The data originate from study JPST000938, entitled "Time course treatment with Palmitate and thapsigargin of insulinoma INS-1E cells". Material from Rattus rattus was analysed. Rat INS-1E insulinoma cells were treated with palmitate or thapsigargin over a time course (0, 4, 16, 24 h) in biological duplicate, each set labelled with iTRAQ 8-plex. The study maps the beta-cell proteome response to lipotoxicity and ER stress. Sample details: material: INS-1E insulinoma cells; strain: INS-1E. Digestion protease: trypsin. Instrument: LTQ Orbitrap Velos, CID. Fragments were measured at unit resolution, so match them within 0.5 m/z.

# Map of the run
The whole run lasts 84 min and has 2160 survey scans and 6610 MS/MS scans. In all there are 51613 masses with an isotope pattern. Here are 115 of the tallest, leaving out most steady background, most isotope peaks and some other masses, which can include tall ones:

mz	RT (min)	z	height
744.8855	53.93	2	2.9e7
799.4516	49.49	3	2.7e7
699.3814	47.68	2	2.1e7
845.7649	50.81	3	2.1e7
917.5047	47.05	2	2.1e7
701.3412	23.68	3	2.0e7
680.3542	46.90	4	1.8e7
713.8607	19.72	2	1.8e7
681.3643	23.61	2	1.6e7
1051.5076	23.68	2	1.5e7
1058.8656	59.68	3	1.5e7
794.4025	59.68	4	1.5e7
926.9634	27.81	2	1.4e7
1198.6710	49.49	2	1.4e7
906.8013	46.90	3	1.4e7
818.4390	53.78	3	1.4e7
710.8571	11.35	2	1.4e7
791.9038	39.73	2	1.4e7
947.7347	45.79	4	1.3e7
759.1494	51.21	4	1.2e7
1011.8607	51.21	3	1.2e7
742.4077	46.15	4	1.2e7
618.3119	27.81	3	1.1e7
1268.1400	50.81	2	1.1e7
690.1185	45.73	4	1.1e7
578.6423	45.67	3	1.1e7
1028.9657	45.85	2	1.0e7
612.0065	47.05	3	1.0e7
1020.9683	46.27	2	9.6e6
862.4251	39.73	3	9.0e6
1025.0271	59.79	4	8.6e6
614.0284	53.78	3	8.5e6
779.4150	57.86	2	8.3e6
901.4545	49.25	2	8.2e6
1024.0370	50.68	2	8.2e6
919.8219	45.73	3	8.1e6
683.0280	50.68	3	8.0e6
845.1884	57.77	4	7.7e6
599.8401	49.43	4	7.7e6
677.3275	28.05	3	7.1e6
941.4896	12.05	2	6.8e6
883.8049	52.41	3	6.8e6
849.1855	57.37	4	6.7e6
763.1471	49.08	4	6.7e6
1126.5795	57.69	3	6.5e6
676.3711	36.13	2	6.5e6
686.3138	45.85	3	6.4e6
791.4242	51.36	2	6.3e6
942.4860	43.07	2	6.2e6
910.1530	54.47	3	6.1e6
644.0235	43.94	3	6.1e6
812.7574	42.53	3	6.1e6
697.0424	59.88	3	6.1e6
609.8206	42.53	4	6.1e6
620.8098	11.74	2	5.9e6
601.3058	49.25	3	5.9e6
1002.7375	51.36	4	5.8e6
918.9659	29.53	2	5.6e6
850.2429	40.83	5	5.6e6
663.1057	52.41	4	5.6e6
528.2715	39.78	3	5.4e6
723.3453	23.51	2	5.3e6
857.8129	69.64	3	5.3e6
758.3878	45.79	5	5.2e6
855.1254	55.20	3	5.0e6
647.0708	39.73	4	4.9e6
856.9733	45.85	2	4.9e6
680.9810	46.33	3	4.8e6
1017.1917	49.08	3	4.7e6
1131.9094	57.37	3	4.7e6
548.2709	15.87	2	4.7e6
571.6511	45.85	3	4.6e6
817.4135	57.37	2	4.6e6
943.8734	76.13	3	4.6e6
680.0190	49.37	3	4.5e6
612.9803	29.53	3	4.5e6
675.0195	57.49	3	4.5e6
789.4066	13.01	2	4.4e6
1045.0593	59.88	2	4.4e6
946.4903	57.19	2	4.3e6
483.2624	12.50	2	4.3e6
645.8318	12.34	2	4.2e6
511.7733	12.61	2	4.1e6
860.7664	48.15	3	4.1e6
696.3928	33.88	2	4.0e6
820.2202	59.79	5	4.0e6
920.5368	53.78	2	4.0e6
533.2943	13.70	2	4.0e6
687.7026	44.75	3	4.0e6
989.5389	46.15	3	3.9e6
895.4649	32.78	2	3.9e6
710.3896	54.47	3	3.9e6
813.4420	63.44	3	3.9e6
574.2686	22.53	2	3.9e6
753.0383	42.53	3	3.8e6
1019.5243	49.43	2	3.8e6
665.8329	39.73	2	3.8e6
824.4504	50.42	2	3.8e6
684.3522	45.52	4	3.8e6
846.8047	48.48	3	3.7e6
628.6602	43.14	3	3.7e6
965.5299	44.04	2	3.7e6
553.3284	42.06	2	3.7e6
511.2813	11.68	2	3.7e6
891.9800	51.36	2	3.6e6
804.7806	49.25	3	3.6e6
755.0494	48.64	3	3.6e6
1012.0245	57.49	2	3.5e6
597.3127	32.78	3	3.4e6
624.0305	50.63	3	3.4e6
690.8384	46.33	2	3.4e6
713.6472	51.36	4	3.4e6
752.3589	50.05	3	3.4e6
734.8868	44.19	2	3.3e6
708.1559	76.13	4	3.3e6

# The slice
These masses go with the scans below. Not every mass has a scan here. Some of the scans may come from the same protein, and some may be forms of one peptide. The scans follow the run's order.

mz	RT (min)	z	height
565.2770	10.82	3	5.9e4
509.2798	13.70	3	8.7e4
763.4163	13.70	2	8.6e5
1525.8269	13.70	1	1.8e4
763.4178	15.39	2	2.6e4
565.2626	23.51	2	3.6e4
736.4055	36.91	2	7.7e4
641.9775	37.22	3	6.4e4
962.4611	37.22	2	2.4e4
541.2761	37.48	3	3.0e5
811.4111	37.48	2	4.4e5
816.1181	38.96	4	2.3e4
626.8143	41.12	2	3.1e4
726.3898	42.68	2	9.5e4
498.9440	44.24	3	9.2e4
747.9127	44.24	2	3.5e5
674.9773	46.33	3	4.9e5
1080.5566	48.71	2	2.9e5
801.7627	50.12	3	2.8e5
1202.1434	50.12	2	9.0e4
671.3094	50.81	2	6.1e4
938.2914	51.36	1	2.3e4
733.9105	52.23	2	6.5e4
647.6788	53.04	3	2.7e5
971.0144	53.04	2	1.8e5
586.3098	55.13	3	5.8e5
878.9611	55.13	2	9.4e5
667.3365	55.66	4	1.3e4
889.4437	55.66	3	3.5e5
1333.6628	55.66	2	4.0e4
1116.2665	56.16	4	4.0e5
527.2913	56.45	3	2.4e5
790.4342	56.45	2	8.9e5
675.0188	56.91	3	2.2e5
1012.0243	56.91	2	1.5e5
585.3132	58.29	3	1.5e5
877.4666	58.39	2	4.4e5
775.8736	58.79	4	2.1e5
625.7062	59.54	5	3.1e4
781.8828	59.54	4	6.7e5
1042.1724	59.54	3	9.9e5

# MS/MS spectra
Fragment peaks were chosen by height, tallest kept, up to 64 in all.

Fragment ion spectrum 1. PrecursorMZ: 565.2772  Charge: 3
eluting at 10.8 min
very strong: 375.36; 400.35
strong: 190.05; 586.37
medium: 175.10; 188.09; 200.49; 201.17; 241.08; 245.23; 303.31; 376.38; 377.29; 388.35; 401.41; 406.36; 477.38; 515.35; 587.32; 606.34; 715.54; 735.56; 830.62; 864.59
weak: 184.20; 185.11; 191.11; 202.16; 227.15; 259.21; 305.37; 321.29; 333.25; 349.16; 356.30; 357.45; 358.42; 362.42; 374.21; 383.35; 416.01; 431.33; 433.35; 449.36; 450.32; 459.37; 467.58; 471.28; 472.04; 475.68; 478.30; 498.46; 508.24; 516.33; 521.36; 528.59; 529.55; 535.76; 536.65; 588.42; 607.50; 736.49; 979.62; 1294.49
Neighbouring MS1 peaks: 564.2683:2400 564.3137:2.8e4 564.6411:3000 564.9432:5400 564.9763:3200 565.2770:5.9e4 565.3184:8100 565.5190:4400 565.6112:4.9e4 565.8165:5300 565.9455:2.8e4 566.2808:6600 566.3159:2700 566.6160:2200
Annotation: no assignments
Call: unidentified

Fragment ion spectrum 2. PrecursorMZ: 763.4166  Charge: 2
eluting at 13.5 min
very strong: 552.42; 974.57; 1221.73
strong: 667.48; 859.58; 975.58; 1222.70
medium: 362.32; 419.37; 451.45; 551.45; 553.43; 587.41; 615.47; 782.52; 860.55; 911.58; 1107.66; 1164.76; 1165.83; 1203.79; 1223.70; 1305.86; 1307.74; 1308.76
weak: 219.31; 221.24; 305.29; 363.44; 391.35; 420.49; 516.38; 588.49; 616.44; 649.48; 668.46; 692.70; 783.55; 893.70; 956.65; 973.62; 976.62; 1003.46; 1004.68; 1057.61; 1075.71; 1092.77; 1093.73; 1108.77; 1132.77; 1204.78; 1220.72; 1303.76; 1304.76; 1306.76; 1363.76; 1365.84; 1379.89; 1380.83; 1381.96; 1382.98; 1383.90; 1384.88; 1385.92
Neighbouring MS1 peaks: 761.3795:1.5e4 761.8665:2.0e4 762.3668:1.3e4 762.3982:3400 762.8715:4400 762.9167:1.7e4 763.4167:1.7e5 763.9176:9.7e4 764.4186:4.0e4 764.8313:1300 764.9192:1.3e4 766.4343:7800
Annotation:
451.45  y1 +K[+304.2054]
552.42  y2 +T
667.48  y3 +D
782.52  y4 +D
911.58  y5 +E
1107.66  y7 +PV
1164.76  y8 +G
362.32  b1 +[+304.2054]-G
419.37  b2 +G
516.38  b3 +P
615.47  b4 +V
859.58  b6 +ED
974.57  b7 +D
1075.71  b8 +T
649.48  y3-H2O
956.65  b7-H2O
1057.61  b8-H2O
391.35  a2
587.41  a4
363.44  b1 M+1
420.49  b2 M+1
553.43  y2 M+1
616.44  b4 M+1
668.46  y3 M+1
783.55  y4 M+1
860.55  b6 M+1
975.58  b7 M+1
1108.77  y7 M+1
Call: [+304.2054]-GGPVEDDTK[+304.2054]
Est. probability: 0.99

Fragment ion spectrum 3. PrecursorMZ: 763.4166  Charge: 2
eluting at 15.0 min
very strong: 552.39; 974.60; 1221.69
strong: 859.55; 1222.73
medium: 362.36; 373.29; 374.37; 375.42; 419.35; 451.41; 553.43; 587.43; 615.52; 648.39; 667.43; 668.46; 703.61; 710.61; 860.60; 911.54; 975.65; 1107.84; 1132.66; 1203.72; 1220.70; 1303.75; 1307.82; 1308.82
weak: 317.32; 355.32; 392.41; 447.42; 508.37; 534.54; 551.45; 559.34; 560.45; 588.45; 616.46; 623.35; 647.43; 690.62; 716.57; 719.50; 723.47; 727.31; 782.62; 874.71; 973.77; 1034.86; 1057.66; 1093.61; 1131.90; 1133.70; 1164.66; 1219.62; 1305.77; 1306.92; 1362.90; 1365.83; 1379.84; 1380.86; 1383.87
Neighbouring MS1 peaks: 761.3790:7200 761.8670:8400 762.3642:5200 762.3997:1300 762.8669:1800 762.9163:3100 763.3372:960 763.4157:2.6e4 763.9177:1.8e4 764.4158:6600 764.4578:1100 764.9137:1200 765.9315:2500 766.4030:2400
The same precursor as scan 2. The peaks in common include scan 2's b6, b7, y1, y2, y3, y4, y5 and y8.
Annotation:
451.41  y1 +K[+304.2054]
552.39  y2 +T
667.43  y3 +D
782.62  y4 +D
911.54  y5 +E
1164.66  y8 +GPV
362.36  b1 +[+304.2054]-G
419.35  b2 +G
615.52  b4 +PV
859.55  b6 +ED
974.60  b7 +D
534.54  y2-H2O
447.42  y5-H2O²⁺
1057.66  b8-H2O
587.43  a4
716.57  a5
553.43  y2 M+1
668.46  y3 M+1
860.60  b6 M+1
975.65  b7 M+1
Call: [+304.2054]-GGPVEDDTK[+304.2054]
Est. probability: 0.99

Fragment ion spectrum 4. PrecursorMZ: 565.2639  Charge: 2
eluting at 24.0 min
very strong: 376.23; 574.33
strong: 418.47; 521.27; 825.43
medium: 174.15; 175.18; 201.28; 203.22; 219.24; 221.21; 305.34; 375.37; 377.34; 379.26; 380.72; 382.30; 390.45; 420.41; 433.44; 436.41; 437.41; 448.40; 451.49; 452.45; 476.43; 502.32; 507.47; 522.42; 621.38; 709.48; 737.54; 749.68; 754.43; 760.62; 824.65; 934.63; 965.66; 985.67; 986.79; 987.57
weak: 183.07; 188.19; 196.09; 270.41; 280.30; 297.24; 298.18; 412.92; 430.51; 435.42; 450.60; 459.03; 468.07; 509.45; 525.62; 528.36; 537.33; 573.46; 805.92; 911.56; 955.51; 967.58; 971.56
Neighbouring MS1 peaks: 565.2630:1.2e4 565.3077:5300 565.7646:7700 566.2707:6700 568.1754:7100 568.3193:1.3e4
Annotation: no assignments
Call: unidentified

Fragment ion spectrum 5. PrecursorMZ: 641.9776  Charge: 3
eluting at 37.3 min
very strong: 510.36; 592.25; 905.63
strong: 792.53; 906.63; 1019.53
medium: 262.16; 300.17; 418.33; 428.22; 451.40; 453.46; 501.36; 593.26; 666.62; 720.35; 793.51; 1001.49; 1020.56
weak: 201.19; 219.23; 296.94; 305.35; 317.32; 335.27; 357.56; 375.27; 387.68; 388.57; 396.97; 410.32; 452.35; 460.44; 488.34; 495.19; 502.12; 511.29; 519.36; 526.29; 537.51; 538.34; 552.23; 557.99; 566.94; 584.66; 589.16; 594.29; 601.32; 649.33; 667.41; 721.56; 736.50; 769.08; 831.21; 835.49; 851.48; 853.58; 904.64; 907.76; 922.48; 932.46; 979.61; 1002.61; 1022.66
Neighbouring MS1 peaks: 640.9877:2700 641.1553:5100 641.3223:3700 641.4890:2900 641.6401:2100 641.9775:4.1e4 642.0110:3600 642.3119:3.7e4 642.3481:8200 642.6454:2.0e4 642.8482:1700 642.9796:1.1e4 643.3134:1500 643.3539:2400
Annotation:
335.27  y2 +C[+57.0215]R
495.19  y3 +C[+57.0215]
592.25  y4 +P
720.35  y5 +Q
835.49  y6 +D
922.48  y7 +S
1019.53  y8 +P
510.36  y8²⁺
566.94  y9²⁺ +I
418.33  b1 +[+304.2054]-L
519.36  b2 +T
792.53  b5 +GTD
905.63  b6 +I
453.46  b6²⁺ or y7-NH3²⁺
501.36  b2-H2O or y8-H2O²⁺
593.26  y4 M+1
793.51  b5 M+1
906.63  b6 M+1
1020.56  y8 M+1
Call: [+304.2054]-LTGTDIPSDQPC[+57.0215]C[+57.0215]R
Est. probability: 0.99

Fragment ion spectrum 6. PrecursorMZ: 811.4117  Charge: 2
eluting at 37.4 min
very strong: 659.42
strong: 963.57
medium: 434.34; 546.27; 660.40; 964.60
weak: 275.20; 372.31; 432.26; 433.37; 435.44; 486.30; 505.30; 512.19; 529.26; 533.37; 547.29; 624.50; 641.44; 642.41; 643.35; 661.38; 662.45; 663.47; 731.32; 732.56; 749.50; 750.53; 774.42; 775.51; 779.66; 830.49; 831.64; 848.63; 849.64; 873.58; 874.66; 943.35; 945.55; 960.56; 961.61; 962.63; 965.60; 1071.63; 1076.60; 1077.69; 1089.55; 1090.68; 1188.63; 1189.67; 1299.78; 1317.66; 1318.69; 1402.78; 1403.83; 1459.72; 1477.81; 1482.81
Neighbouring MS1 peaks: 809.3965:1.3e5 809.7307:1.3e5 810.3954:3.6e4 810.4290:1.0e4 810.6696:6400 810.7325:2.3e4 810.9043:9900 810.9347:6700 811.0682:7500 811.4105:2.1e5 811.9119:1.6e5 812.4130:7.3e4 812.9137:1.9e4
Annotation:
546.27  y4
659.42  y5 +L
774.42  y6 +D
960.56  y8 +SV
1089.55  y9 +E
1188.63  y10 +V
434.34  b1 +[+304.2054]-E
533.37  b2 +V
662.45  b3 +E
749.50  b4 +S
848.63  b5 +V
963.57  b6 +D
1076.60  b7 +L
432.26  y3-NH3
529.26  y4-NH3
641.44  y5-H2O
642.41  y5-NH3
731.32  b4-H2O
830.49  b5-H2O
945.55  b6-H2O
435.44  b1 M+1
547.29  y4 M+1
643.35  y5-NH3 M+1
660.40  y5 M+1
663.47  b3 M+1
750.53  b4 M+1
775.51  y6 M+1
831.64  b5-H2O M+1
849.64  b5 M+1
961.61  y8 M+1
964.60  b6 M+1
1077.69  b7 M+1
1090.68  y9 M+1
Call: [+304.2054]-EVESVDLPNC[+57.0215]R
Est. probability: 0.99

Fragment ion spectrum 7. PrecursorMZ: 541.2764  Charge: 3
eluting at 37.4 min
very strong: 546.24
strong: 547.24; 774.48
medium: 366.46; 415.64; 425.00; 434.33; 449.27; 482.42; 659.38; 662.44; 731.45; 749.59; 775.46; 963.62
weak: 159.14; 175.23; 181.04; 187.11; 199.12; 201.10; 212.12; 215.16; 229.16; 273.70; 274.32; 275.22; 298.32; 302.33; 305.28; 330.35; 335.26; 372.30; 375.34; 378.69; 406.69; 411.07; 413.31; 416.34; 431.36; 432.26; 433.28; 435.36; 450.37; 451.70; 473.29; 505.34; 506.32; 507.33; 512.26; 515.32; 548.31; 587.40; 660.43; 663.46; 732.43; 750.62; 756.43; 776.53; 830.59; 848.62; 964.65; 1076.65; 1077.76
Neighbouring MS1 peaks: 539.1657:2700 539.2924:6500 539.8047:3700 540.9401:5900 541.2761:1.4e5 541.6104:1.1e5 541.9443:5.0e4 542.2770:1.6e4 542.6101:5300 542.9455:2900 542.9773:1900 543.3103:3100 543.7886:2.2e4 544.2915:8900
The same neutral mass as scan 6, in a different charge state and at about the same time. Recurring here: scan 6's b3, b4, b5, b6, b7, y4, y5 and y6.
Annotation:
175.23  y1 +R
335.26  y2 +C[+57.0215]
449.27  y3 +N
546.24  y4 +P
273.70  y4²⁺
659.38  y5 +L
330.35  y5²⁺
774.48  y6 +D
434.33  b1 +[+304.2054]-E
662.44  b3 +VE
749.59  b4 +S
848.62  b5 +V
425.00  b5²⁺
963.62  b6 +D
482.42  b6²⁺
1076.65  b7 +L
587.40  b8²⁺ +P
431.36  y3-H2O
756.43  y6-H2O
731.45  b4-H2O
505.34  a2
435.36  b1 M+1
450.37  y3 M+1
547.24  y4 M+1
660.43  y5 M+1
663.46  b3 M+1
732.43  b4-H2O M+1
750.62  b4 M+1
775.46  y6 M+1
964.65  b6 M+1
1077.76  b7 M+1
Call: [+304.2054]-EVESVDLPNC[+57.0215]R
Est. probability: 0.99

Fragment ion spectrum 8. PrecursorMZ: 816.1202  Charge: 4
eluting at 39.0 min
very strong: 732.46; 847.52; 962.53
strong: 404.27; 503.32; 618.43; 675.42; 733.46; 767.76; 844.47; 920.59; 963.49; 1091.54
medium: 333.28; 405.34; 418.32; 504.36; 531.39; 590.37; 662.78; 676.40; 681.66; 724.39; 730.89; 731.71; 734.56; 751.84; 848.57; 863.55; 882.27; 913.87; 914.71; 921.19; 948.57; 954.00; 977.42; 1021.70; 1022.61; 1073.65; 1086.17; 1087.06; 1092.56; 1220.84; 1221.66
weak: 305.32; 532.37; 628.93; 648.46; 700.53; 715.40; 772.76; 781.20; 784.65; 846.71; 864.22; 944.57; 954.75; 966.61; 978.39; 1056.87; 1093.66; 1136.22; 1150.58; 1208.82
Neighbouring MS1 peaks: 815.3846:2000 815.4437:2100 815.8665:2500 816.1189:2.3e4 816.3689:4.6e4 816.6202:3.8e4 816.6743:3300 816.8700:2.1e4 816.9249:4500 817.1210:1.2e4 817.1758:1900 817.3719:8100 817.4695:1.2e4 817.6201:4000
Annotation:
333.28  y3 +SAR
404.27  y4 +A
503.32  y5 +V
618.43  y6 +D
675.42  y7 +G
732.46  y8 +G
847.52  y9 +D
962.53  y10 +D
1091.54  y11 +E
418.32  b1 +[+304.2054]-L
531.39  b2 +L
730.89  b9²⁺
1021.70  b14²⁺
681.66  b14³⁺
1086.17  b15²⁺ +E
1150.58  b16²⁺ +E
767.76  b16³⁺
844.47  b18³⁺ +DD
882.27  b20³⁺ +GG
920.59  b21³⁺ +D
977.42  b23³⁺ +VA
715.40  y8-NH3
944.57  y10-H2O
405.34  y4 M+1
504.36  y5 M+1
532.37  b2 M+1
676.40  y7 M+1
733.46  y8 M+1
848.57  y9 M+1
963.49  y10 M+1
1092.56  y11 M+1
Call: [+304.2054]-LLPYSC[+57.0215]REHYSDSEEEDDGGDVASAR
Est. probability: 0.99

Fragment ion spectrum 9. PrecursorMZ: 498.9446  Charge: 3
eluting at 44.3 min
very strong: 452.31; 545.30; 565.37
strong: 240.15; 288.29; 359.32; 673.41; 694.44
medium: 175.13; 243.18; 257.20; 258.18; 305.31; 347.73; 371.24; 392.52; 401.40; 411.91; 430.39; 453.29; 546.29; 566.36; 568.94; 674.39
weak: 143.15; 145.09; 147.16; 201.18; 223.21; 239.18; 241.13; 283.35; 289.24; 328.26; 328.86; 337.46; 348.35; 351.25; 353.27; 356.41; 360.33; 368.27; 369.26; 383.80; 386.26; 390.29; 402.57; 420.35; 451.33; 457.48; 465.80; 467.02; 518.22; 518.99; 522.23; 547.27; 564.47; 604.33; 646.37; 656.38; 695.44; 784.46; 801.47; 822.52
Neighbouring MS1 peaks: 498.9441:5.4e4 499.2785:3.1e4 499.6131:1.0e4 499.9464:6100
Annotation:
175.13  y1 +R
288.29  y2 +L
359.32  y3 +A
430.39  y4 +A
545.30  y5 +N[+0.9840]
673.41  y6 +Q
337.46  y6²⁺
801.47  y7 +Q
401.40  y7²⁺
465.80  y8²⁺ +E
452.31  b1 +[+304.2054]-F
565.37  b2 +L
694.44  b3 +E
347.73  b3²⁺
822.52  b4 +Q
411.91  b4²⁺
568.94  b7²⁺ +QN[+0.9840]A
604.33  b8²⁺ +A
656.38  y6-NH3
784.46  y7-NH3
360.33  y3 M+1
453.29  b1 M+1
546.29  y5 M+1
566.36  b2 M+1
674.39  y6 M+1
695.44  b3 M+1
Call: [+304.2054]-FLEQQN[+0.9840]AALR
Est. probability: 0.98

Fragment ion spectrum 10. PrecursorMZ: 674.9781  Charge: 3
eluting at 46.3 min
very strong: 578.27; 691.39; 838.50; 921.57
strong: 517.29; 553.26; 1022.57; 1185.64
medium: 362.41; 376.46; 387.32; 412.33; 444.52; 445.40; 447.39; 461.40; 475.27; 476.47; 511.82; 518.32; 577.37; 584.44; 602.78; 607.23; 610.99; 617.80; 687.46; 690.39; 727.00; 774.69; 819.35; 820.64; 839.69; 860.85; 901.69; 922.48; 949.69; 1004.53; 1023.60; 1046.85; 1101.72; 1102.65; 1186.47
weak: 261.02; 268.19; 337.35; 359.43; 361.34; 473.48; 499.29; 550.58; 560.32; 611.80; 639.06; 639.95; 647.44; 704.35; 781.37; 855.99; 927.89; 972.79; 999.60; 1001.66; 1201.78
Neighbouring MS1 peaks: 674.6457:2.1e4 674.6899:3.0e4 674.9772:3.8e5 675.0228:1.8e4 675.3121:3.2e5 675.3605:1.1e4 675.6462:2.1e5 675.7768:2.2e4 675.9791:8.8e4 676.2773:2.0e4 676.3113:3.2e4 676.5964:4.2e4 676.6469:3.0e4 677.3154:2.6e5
Annotation: no assignments
Call: not identified

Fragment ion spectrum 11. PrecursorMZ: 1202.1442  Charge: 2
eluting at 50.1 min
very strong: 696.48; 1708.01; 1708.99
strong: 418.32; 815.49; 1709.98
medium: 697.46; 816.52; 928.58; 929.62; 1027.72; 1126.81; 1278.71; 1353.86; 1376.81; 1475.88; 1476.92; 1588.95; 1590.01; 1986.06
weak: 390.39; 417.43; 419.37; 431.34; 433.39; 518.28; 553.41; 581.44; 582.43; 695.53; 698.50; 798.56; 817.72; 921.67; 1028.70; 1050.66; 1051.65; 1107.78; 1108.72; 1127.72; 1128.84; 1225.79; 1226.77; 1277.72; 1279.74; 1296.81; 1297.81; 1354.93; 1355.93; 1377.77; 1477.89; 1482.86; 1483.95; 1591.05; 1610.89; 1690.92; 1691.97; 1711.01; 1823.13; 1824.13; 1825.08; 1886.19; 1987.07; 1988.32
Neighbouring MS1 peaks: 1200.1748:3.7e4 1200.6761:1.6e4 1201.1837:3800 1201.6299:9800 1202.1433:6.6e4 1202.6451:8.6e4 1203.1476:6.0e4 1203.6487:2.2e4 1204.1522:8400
Annotation:
431.34  y3 +QQR
518.28  y4 +S
815.49  y7 +PAE
928.58  y8 +L
1027.72  y9 +V
1126.81  y10 +V
1225.79  y11 +V
1296.81  y12 +A
1353.86  y13 +G
1482.86  y14 +E
1610.89  y15 +Q
1708.01  y16 +P
1823.13  y17 +D
1986.06  y18 +Y
418.32  b1 +[+304.2054]-I
581.44  b2 +Y
696.48  b3 +D
921.67  b5 +PQ
1050.66  b6 +E
1107.78  b7 +G
1277.72  b9 +AV
1376.81  b10 +V
1475.88  b11 +V
1588.95  b12 +L
1886.19  b15 +PAE
798.56  y7-NH3
1278.71  y12-H2O
1690.92  y16-NH3
390.39  a1
553.41  a2
419.37  b1 M+1
582.43  b2 M+1
697.46  b3 M+1
816.52  y7 M+1
929.62  y8 M+1
1028.70  y9 M+1
1051.65  b6 M+1
1127.72  y10 M+1
1226.77  y11 M+1
1354.93  y13 M+1
1377.77  b10 M+1
1476.92  b11 M+1
1483.95  y14 M+1
1590.01  b12 M+1
1691.97  y16-NH3 M+1
1708.99  y16 M+1
1824.13  y17 M+1
1987.07  y18 M+1
Call: [+304.2054]-IYDPQEGAVVVLPAESQQR
Est. probability: 0.99

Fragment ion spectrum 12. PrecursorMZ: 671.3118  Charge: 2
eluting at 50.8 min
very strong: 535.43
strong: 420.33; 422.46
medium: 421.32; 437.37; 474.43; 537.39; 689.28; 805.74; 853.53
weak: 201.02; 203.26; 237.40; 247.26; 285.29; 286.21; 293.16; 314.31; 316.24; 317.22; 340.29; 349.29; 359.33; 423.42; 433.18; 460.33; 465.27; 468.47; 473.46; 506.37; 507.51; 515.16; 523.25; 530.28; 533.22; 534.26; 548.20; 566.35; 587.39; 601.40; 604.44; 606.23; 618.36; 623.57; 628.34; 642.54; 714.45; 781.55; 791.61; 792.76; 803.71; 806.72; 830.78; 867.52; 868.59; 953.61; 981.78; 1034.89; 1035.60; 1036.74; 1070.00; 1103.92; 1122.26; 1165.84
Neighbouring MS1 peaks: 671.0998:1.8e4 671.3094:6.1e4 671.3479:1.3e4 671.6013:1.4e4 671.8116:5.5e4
Annotation: no assignments
Call: unidentified

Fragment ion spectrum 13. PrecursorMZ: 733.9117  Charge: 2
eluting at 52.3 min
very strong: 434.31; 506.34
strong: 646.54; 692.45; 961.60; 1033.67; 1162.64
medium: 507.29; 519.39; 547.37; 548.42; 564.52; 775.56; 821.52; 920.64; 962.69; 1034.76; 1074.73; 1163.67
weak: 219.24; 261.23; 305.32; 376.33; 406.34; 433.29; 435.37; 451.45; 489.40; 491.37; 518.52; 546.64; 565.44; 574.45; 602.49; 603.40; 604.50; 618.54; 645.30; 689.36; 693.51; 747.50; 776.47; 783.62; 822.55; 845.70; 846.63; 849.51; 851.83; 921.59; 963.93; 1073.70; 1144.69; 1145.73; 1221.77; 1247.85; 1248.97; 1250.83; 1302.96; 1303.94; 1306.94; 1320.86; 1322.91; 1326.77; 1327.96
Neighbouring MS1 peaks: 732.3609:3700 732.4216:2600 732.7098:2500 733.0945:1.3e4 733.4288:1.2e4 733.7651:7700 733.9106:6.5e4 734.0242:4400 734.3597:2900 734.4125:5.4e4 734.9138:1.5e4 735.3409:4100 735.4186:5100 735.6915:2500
Annotation:
506.34  y4
692.45  y6 +AD
821.52  y7 +E
920.64  y8 +V
1033.67  y9 +L
434.31  b1 +[+304.2054]-E
547.37  b2 +L
646.54  b3 +V
775.56  b4 +E
961.60  b6 +AD
1074.73  b7 +L
1221.77  b8 +F
376.33  y3-NH3
489.40  y4-NH3
603.40  y5-H2O
604.50  y5-NH3
406.34  a1
519.39  a2
618.54  a3
747.50  a4
435.37  b1 M+1
507.29  y4 M+1
693.51  y6 M+1
776.47  b4 M+1
822.55  y7 M+1
921.59  y8 M+1
962.69  b6 M+1
1034.76  y9 M+1
Call: [+304.2054]-ELVEADLFAR
Est. probability: 0.99

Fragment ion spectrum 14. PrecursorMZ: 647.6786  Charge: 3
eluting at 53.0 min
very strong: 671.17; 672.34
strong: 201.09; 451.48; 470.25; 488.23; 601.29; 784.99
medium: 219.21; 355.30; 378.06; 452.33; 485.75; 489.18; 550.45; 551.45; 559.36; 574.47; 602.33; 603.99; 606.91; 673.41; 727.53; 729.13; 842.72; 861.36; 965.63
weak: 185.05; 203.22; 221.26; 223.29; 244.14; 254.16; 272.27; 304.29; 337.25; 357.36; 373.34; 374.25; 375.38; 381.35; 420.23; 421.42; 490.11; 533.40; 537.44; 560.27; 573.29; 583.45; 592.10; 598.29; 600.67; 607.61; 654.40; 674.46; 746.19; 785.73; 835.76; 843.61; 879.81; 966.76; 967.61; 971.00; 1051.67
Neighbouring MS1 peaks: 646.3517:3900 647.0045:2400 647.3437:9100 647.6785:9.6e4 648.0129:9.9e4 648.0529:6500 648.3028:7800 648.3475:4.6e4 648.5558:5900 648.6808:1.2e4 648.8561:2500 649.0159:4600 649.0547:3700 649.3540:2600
Annotation:
451.48  y1 +K[+304.2054]
304.29  y2²⁺ +R
378.06  y3²⁺ +F
550.45  y6²⁺ +EES
606.91  y7²⁺ +L
671.17  y9²⁺ +AG
727.53  y10²⁺ +I
784.99  y11²⁺ +D
835.76  y12²⁺ +T
185.05  b2 +[+42.0106]-AA
272.27  b3 +S
373.34  b4 +T
488.23  b5 +D
601.29  b6 +I
672.34  b7 +A
729.13  b8 +G
254.16  b3-H2O
355.30  b4-H2O
470.25  b5-H2O
654.40  b7-H2O
244.14  a3
489.18  b5 M+1
602.33  b6 M+1
673.41  b7 M+1
Call: [+42.0106]-AASTDIAGLEESFRK[+304.2054]
Est. probability: 0.99

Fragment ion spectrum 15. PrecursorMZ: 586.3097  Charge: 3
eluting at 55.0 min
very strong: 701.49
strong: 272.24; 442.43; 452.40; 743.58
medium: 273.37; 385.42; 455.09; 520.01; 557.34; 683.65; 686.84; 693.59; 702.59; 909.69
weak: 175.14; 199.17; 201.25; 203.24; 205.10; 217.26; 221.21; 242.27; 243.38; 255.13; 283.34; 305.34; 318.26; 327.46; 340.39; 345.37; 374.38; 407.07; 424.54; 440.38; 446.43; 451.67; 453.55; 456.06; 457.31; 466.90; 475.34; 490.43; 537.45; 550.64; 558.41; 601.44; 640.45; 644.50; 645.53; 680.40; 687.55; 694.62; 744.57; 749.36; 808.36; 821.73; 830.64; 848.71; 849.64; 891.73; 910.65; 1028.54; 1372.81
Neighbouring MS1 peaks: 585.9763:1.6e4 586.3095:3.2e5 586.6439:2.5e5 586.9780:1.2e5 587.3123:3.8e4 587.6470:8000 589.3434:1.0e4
Annotation:
175.14  y1 +R
272.24  y2 +P
385.42  y3 +L
442.43  y4 +G
644.50  y6 +SD
701.49  y7 +G
848.71  y8 +F
475.34  y9²⁺ +T
452.40  b1 +[+304.2054]-F
693.59  b3 +LQ
909.69  b5 +DT
1372.81  b10
686.84  b10²⁺
743.58  b11²⁺ +L
520.01  b6-H2O²⁺
537.45  a2
557.34  b7²⁺ or y5
453.55  b1 M+1
645.53  y6 M+1
694.62  b3 M+1
702.59  y7 M+1
849.64  y8 M+1
910.65  b5 M+1
Call: [+304.2054]-FLQDTFGSDGLPR
Est. probability: 0.99

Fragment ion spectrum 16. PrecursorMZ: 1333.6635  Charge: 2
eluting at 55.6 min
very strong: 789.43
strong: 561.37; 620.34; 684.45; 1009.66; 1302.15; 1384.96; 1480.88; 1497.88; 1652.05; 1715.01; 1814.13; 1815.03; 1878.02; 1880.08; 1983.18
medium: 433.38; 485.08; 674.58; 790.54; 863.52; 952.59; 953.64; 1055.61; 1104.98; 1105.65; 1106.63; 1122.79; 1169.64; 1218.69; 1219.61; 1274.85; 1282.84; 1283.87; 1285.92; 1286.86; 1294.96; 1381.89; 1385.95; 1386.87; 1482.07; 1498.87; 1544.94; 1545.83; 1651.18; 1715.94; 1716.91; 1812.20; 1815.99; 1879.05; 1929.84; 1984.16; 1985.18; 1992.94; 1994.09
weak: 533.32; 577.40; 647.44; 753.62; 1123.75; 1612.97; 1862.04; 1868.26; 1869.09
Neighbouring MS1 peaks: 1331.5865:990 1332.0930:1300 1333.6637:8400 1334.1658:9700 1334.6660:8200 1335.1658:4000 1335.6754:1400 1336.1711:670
Annotation:
684.45  y5
1055.61  y9
1169.64  y10 +N
1282.84  y11 +I
1381.89  y12 +V
1544.94  y13 +Y
1715.01  y15 +GI
1878.02  y16 +Y
1992.94  y17 +D
433.38  b1 +[+304.2054]-Q
561.37  b2 +Q
674.58  b3 +L
789.43  b4 +D
952.59  b5 +Y
1009.66  b6 +G
1122.79  b7 +I
1285.92  b8 +Y
1384.96  b9 +V
1497.88  b10 +I
1868.26  b14
1983.18  b15 +D
1105.65  b7-NH3
1480.88  b10-NH3
533.32  a2
790.54  b4 M+1
953.64  b5 M+1
1123.75  b7 M+1
1286.86  b8 M+1
1385.95  b9 M+1
1482.07  b10-NH3 M+1
1498.87  b10 M+1
1545.83  y13 M+1
1715.94  y15 M+1
1869.09  b14 M+1
1879.05  y16 M+1
1984.16  b15 M+1
1994.09  y17 M+1
Call: [+304.2054]-QQLDYGIYVINQAGDTM[+15.9949]FNR
Est. probability: 0.99

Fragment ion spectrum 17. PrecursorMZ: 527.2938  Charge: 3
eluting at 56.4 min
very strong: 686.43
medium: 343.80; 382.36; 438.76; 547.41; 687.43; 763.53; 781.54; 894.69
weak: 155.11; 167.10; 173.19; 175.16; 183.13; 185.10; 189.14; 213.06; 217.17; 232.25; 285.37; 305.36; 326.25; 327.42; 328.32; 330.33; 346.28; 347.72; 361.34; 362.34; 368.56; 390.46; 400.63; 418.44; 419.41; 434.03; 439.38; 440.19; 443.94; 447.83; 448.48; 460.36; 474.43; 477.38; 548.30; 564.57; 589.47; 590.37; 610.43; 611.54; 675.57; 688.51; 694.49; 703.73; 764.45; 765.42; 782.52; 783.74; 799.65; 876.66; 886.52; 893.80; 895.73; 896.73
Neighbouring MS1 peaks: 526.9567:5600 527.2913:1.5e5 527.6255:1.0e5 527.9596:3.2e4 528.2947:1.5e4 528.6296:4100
Annotation:
232.25  y2 +GR
361.34  y3 +E
474.43  y4 +L
589.47  y5 +D
686.43  y6 +P
343.80  y6²⁺
418.44  b1 +[+304.2054]-I
547.41  b2 +E
694.49  b3 +F
781.54  b4 +S
894.69  b5 +L
447.83  b5²⁺
610.43  b8²⁺ +PDL
763.53  b4-H2O
876.66  b5-H2O
438.76  b5-H2O²⁺
362.34  y3 M+1
419.41  b1 M+1
548.30  b2 M+1
590.37  y5 M+1
687.43  y6 M+1
764.45  b4-H2O M+1
895.73  b5 M+1
Call: [+304.2054]-IEFSLPDLEGR
Est. probability: 0.99

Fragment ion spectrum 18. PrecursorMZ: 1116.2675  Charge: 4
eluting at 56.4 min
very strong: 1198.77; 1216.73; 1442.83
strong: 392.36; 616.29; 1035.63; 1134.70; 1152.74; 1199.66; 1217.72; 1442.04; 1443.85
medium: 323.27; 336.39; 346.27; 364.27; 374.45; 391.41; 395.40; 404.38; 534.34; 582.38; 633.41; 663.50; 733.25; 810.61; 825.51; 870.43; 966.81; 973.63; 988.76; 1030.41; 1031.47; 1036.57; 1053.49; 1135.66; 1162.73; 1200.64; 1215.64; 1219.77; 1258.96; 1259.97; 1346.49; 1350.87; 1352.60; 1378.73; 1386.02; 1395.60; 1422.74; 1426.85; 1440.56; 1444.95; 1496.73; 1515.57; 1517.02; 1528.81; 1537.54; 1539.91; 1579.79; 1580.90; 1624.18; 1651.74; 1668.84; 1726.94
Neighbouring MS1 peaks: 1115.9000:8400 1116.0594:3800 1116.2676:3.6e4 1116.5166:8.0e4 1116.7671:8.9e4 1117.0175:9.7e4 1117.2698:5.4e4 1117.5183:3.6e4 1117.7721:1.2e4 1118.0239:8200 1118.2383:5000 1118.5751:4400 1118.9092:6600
Annotation:
616.29  y4
1162.73  y8
1440.56  y10 +YD
1668.84  y12 +LD
1152.74  y18²⁺
1442.04  y24²⁺
1624.18  y27²⁺ +PEH
392.36  b1 +[+304.2054]-S
534.34  b3 +AA
663.50  b4 +E
810.61  b5 +M[+15.9949]
973.63  b6 +Y
1030.41  b7 +G
1216.73  b9 +SV
1579.79  b12 +PEH
870.43  y6-NH3
1422.74  y10-H2O
1651.74  y12-NH3
1198.77  b9-H2O
364.27  a1
1031.47  b7 M+1
1199.66  b9-H2O M+1
1217.72  b9 M+1
Call: [+304.2054]-SAAEM[+15.9949]YGSVPEHPSPSPLLSSSFDLDYDFQRDYYDR
Est. probability: 0.90

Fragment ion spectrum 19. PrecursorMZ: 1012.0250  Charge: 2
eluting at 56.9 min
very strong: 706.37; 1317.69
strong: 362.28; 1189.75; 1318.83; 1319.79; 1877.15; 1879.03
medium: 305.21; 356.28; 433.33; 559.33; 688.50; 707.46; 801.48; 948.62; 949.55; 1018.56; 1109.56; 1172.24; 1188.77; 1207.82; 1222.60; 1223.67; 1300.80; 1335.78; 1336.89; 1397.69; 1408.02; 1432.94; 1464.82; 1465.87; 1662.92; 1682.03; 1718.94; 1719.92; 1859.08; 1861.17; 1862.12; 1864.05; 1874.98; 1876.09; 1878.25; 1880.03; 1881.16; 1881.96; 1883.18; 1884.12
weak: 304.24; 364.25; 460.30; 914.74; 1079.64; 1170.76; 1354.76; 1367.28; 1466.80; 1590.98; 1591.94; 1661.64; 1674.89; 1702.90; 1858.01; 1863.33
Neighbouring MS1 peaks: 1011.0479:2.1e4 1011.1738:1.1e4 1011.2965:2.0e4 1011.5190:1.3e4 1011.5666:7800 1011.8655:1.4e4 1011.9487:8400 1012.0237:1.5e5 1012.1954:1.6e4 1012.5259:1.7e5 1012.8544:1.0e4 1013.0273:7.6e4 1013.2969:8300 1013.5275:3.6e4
Annotation:
559.33  y5
801.48  y7 +IE
914.74  y8 +L
1188.77  y10 +NC[+57.0215]
1317.69  y11 +E
362.28  b1 +[+304.2054]-G
433.33  b2 +A
706.37  b5 +GTD
949.55  b7 +EN
1109.56  b8 +C[+57.0215]
1222.60  b9 +L
1335.78  b10 +I
1464.82  b11 +E
1662.92  a13
688.50  y6 or b5-H2O
707.46  b5 M+1
1223.67  b9 M+1
1318.83  y11 M+1
1336.89  b10 M+1
1465.87  b11 M+1
Call: [+304.2054]-GAGTDENC[+57.0215]LIEILASR
Est. probability: 0.99

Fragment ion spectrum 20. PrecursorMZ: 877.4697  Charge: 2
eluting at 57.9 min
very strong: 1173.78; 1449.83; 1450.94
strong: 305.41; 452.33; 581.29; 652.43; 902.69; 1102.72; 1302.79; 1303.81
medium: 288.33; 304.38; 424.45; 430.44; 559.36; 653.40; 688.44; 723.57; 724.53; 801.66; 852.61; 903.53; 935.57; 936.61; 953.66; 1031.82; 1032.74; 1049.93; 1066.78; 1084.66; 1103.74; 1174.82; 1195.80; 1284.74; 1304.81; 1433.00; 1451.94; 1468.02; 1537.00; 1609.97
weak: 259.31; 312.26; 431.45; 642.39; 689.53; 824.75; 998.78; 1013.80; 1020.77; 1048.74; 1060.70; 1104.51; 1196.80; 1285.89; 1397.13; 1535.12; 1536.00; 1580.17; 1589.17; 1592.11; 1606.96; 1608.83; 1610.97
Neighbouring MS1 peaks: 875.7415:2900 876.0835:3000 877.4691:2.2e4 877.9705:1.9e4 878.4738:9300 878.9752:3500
Annotation:
288.33  y2 +LR
430.44  y4 +AA
559.36  y5 +E
688.44  y6 +E
801.66  y7 +L
902.69  y8 +T
1031.82  y9 +E
1102.72  y10 +A
1173.78  y11 +A
1302.79  y12 +E
452.33  b1 +[+304.2054]-F
581.29  b2 +E
652.43  b3 +A
723.57  b4 +A
852.61  b5 +E
953.66  b6 +T
1066.78  b7 +L
1195.80  b8 +E
1084.66  y10-H2O
1284.74  y12-H2O
935.57  b6-H2O
1048.74  b7-H2O
424.45  a1
431.45  y4 M+1
653.40  b3 M+1
724.53  b4 M+1
903.53  y8 M+1
1032.74  y9 M+1
1103.74  y10 M+1
1174.82  y11 M+1
1196.80  b8 M+1
1285.89  y12-H2O M+1
Call: [+304.2054]-FEAAETLEEAALR
Est. probability: 0.99

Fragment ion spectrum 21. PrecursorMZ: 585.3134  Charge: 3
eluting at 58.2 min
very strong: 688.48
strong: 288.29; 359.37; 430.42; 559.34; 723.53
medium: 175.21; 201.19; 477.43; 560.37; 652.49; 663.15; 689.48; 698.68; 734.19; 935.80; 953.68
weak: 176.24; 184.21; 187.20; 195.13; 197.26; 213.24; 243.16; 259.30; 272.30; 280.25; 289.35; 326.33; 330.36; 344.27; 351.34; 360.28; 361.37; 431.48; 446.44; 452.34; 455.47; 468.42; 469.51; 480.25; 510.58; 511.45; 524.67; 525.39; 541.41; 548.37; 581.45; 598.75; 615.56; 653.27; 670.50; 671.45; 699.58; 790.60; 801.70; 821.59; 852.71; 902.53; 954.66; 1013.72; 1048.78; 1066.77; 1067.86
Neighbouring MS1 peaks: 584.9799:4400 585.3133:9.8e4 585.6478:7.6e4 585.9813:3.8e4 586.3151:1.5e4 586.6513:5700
Same neutral mass as scan 20, at another charge and at about the same time. Recurring here: that scan's b6, b7, y2, y4, y5, y6, y7 and y8.
Annotation:
175.21  y1 +R
288.29  y2 +L
359.37  y3 +A
430.42  y4 +A
559.34  y5 +E
280.25  y5²⁺
688.48  y6 +E
801.70  y7 +L
902.53  y8 +T
581.45  b2 +[+304.2054]-FE
652.49  b3 +A
723.53  b4 +A
953.68  b6 +ET
477.43  b6²⁺
1066.77  b7 +L
598.75  b8²⁺ +E
663.15  b9²⁺ +E
698.68  b10²⁺ +A
734.19  b11²⁺ +A
790.60  b12²⁺ +L
541.41  y5-H2O
670.50  y6-H2O
360.28  y3 M+1
431.48  y4 M+1
560.37  y5 M+1
689.48  y6 M+1
954.66  b6 M+1
Call: [+304.2054]-FEAAETLEEAALR
Est. probability: 0.99

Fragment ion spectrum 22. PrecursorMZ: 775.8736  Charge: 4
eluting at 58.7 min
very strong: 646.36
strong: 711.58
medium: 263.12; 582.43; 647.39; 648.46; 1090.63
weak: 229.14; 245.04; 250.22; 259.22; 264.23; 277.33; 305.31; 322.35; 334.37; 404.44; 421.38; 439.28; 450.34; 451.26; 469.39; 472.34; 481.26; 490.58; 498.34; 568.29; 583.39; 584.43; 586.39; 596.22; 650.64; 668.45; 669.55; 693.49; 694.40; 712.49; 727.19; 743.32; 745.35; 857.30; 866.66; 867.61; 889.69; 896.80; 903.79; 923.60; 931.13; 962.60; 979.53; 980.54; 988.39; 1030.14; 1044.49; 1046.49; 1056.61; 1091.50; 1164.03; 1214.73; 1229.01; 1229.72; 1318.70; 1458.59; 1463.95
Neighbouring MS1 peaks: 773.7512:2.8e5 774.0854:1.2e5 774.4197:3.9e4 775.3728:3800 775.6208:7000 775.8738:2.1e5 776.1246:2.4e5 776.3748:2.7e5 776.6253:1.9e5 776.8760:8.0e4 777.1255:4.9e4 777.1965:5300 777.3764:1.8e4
Annotation:
421.38  y3 +VM[+15.9949]R
646.36  y5 +PQ
668.45  b3 +[+304.2054]-VTY
866.66  b5 +VV
1164.03  b17²⁺
647.39  y5 M+1
867.61  b5 M+1
Call: [+304.2054]-VTYVVLDEADRM[+31.9898]FDMGFEPQVM[+15.9949]R
Est. probability: 0.45
Other contenders: [+304.2054]-VTYVVLDEADRMFDM[+31.9898]GFEPQVM[+15.9949]R (0.35)
The fragments leave the site open.

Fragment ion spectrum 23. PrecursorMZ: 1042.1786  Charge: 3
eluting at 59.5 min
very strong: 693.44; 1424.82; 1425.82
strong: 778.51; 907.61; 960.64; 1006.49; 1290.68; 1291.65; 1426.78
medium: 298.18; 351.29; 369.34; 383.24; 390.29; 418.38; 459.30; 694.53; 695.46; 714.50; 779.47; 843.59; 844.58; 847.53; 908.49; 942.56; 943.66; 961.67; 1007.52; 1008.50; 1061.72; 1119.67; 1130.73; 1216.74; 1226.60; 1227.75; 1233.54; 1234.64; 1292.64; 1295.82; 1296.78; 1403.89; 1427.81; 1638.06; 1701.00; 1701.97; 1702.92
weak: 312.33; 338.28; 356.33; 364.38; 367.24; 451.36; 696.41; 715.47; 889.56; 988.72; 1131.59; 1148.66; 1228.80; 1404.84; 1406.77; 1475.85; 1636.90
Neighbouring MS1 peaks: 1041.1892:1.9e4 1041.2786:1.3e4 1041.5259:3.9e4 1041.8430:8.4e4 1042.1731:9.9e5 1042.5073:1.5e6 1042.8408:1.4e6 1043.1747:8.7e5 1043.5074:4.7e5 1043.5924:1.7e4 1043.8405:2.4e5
Annotation:
312.33  y2 +HR
459.30  y3 +F
778.51  y6 +GM[+15.9949]D
907.61  y7 +E
1006.49  y8 +V
1119.67  y9 +L
1233.54  y10 +N
1290.68  y11 +G
1403.89  y12 +L
1701.00  y15 +PEA
1216.74  y22²⁺
418.38  b1 +[+304.2054]-I
693.44  b3 +C[+57.0215]D
847.53  b5 +PG
960.64  b6 +L
1061.72  b7 +T
1148.66  b8 +S
1295.82  b9 +F
1424.82  b10 +E
1475.85  b24²⁺
942.56  b6-H2O
1406.77  b10-H2O
1130.73  y20-H2O²⁺ or b8-H2O
694.53  b3 M+1
779.47  y6 M+1
908.49  y7 M+1
943.66  b6-H2O M+1
961.67  b6 M+1
1007.52  y8 M+1
1234.64  y10 M+1
1291.65  y11 M+1
1296.78  b9 M+1
1404.84  y12 M+1
Call: [+304.2054]-IC[+57.0215]DPGLTSFEPEALGNLVEGM[+15.9949]DFHR
Est. probability: 0.90

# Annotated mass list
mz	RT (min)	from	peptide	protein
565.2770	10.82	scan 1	unknown	-
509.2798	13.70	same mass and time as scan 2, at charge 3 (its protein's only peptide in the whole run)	[+304.2054]-GGPVEDDTK[+304.2054]	Gnl2 (rests on one peptide)
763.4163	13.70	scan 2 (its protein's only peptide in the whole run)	[+304.2054]-GGPVEDDTK[+304.2054]	Gnl2 (rests on one peptide)
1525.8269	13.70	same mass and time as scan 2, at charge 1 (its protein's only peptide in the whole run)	[+304.2054]-GGPVEDDTK[+304.2054]	Gnl2 (rests on one peptide)
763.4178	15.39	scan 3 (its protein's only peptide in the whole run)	[+304.2054]-GGPVEDDTK[+304.2054]	Gnl2 (rests on one peptide)
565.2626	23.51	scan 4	unknown	-
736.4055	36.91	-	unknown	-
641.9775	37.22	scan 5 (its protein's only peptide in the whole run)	[+304.2054]-LTGTDIPSDQPC[+57.0215]C[+57.0215]R	Sh3gl3 (rests on one peptide)
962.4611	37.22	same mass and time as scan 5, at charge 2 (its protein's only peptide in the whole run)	[+304.2054]-LTGTDIPSDQPC[+57.0215]C[+57.0215]R	Sh3gl3 (rests on one peptide)
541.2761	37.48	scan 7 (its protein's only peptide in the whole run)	[+304.2054]-EVESVDLPNC[+57.0215]R	Pon2 (rests on one peptide)
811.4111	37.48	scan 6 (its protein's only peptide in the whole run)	[+304.2054]-EVESVDLPNC[+57.0215]R	Pon2 (rests on one peptide)
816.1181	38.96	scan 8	[+304.2054]-LLPYSC[+57.0215]REHYSDSEEEDDGGDVASAR	Lemd3
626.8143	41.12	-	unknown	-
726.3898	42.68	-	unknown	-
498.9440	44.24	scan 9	[+304.2054]-FLEQQN[+0.9840]AALR	Prph
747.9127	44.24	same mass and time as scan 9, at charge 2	[+304.2054]-FLEQQN[+0.9840]AALR	Prph
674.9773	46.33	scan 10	unknown	-
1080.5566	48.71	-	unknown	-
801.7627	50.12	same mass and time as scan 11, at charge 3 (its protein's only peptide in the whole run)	[+304.2054]-IYDPQEGAVVVLPAESQQR	Tex10 (rests on one peptide)
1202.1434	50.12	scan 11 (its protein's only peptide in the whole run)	[+304.2054]-IYDPQEGAVVVLPAESQQR	Tex10 (rests on one peptide)
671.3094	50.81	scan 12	unknown	-
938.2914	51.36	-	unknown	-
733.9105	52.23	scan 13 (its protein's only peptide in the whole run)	[+304.2054]-ELVEADLFAR	Rnf14 (rests on one peptide)
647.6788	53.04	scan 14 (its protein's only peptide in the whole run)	[+42.0106]-AASTDIAGLEESFRK[+304.2054]	Tppp3 (rests on one peptide)
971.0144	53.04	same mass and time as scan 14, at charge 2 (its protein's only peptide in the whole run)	[+42.0106]-AASTDIAGLEESFRK[+304.2054]	Tppp3 (rests on one peptide)
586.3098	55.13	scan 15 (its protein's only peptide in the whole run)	[+304.2054]-FLQDTFGSDGLPR	Man2b1 (rests on one peptide)
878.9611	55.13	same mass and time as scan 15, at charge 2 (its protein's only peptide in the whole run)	[+304.2054]-FLQDTFGSDGLPR	Man2b1 (rests on one peptide)
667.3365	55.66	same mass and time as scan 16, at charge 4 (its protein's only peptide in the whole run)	[+304.2054]-QQLDYGIYVINQAGDTM[+15.9949]FNR	B4galt1 (rests on one peptide)
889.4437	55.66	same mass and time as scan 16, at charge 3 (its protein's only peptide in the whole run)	[+304.2054]-QQLDYGIYVINQAGDTM[+15.9949]FNR	B4galt1 (rests on one peptide)
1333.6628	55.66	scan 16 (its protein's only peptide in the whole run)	[+304.2054]-QQLDYGIYVINQAGDTM[+15.9949]FNR	B4galt1 (rests on one peptide)
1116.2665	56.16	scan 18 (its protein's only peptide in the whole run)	[+304.2054]-SAAEM[+15.9949]YGSVPEHPSPSPLLSSSFDLDYDFQRDYYDR	Hnrnpc (rests on one peptide)
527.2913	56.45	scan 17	[+304.2054]-IEFSLPDLEGR	Psmc2
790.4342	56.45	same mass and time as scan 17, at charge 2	[+304.2054]-IEFSLPDLEGR	Psmc2
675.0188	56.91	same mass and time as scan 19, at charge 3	[+304.2054]-GAGTDENC[+57.0215]LIEILASR	Anxa10
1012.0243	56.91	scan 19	[+304.2054]-GAGTDENC[+57.0215]LIEILASR	Anxa10
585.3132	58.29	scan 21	[+304.2054]-FEAAETLEEAALR	Klc1
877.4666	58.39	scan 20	[+304.2054]-FEAAETLEEAALR	Klc1
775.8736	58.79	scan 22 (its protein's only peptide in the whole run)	[+304.2054]-VTYVVLDEADRM[+31.9898]FDMGFEPQVM[+15.9949]R (only a guess)	Ddx46, if the peptide is right (rests on one peptide)
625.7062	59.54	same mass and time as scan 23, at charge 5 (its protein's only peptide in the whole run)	[+304.2054]-IC[+57.0215]DPGLTSFEPEALGNLVEGM[+15.9949]DFHR	Camk2b (rests on one peptide)
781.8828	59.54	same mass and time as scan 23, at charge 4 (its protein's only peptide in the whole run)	[+304.2054]-IC[+57.0215]DPGLTSFEPEALGNLVEGM[+15.9949]DFHR	Camk2b (rests on one peptide)
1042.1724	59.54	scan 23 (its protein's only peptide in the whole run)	[+304.2054]-IC[+57.0215]DPGLTSFEPEALGNLVEGM[+15.9949]DFHR	Camk2b (rests on one peptide)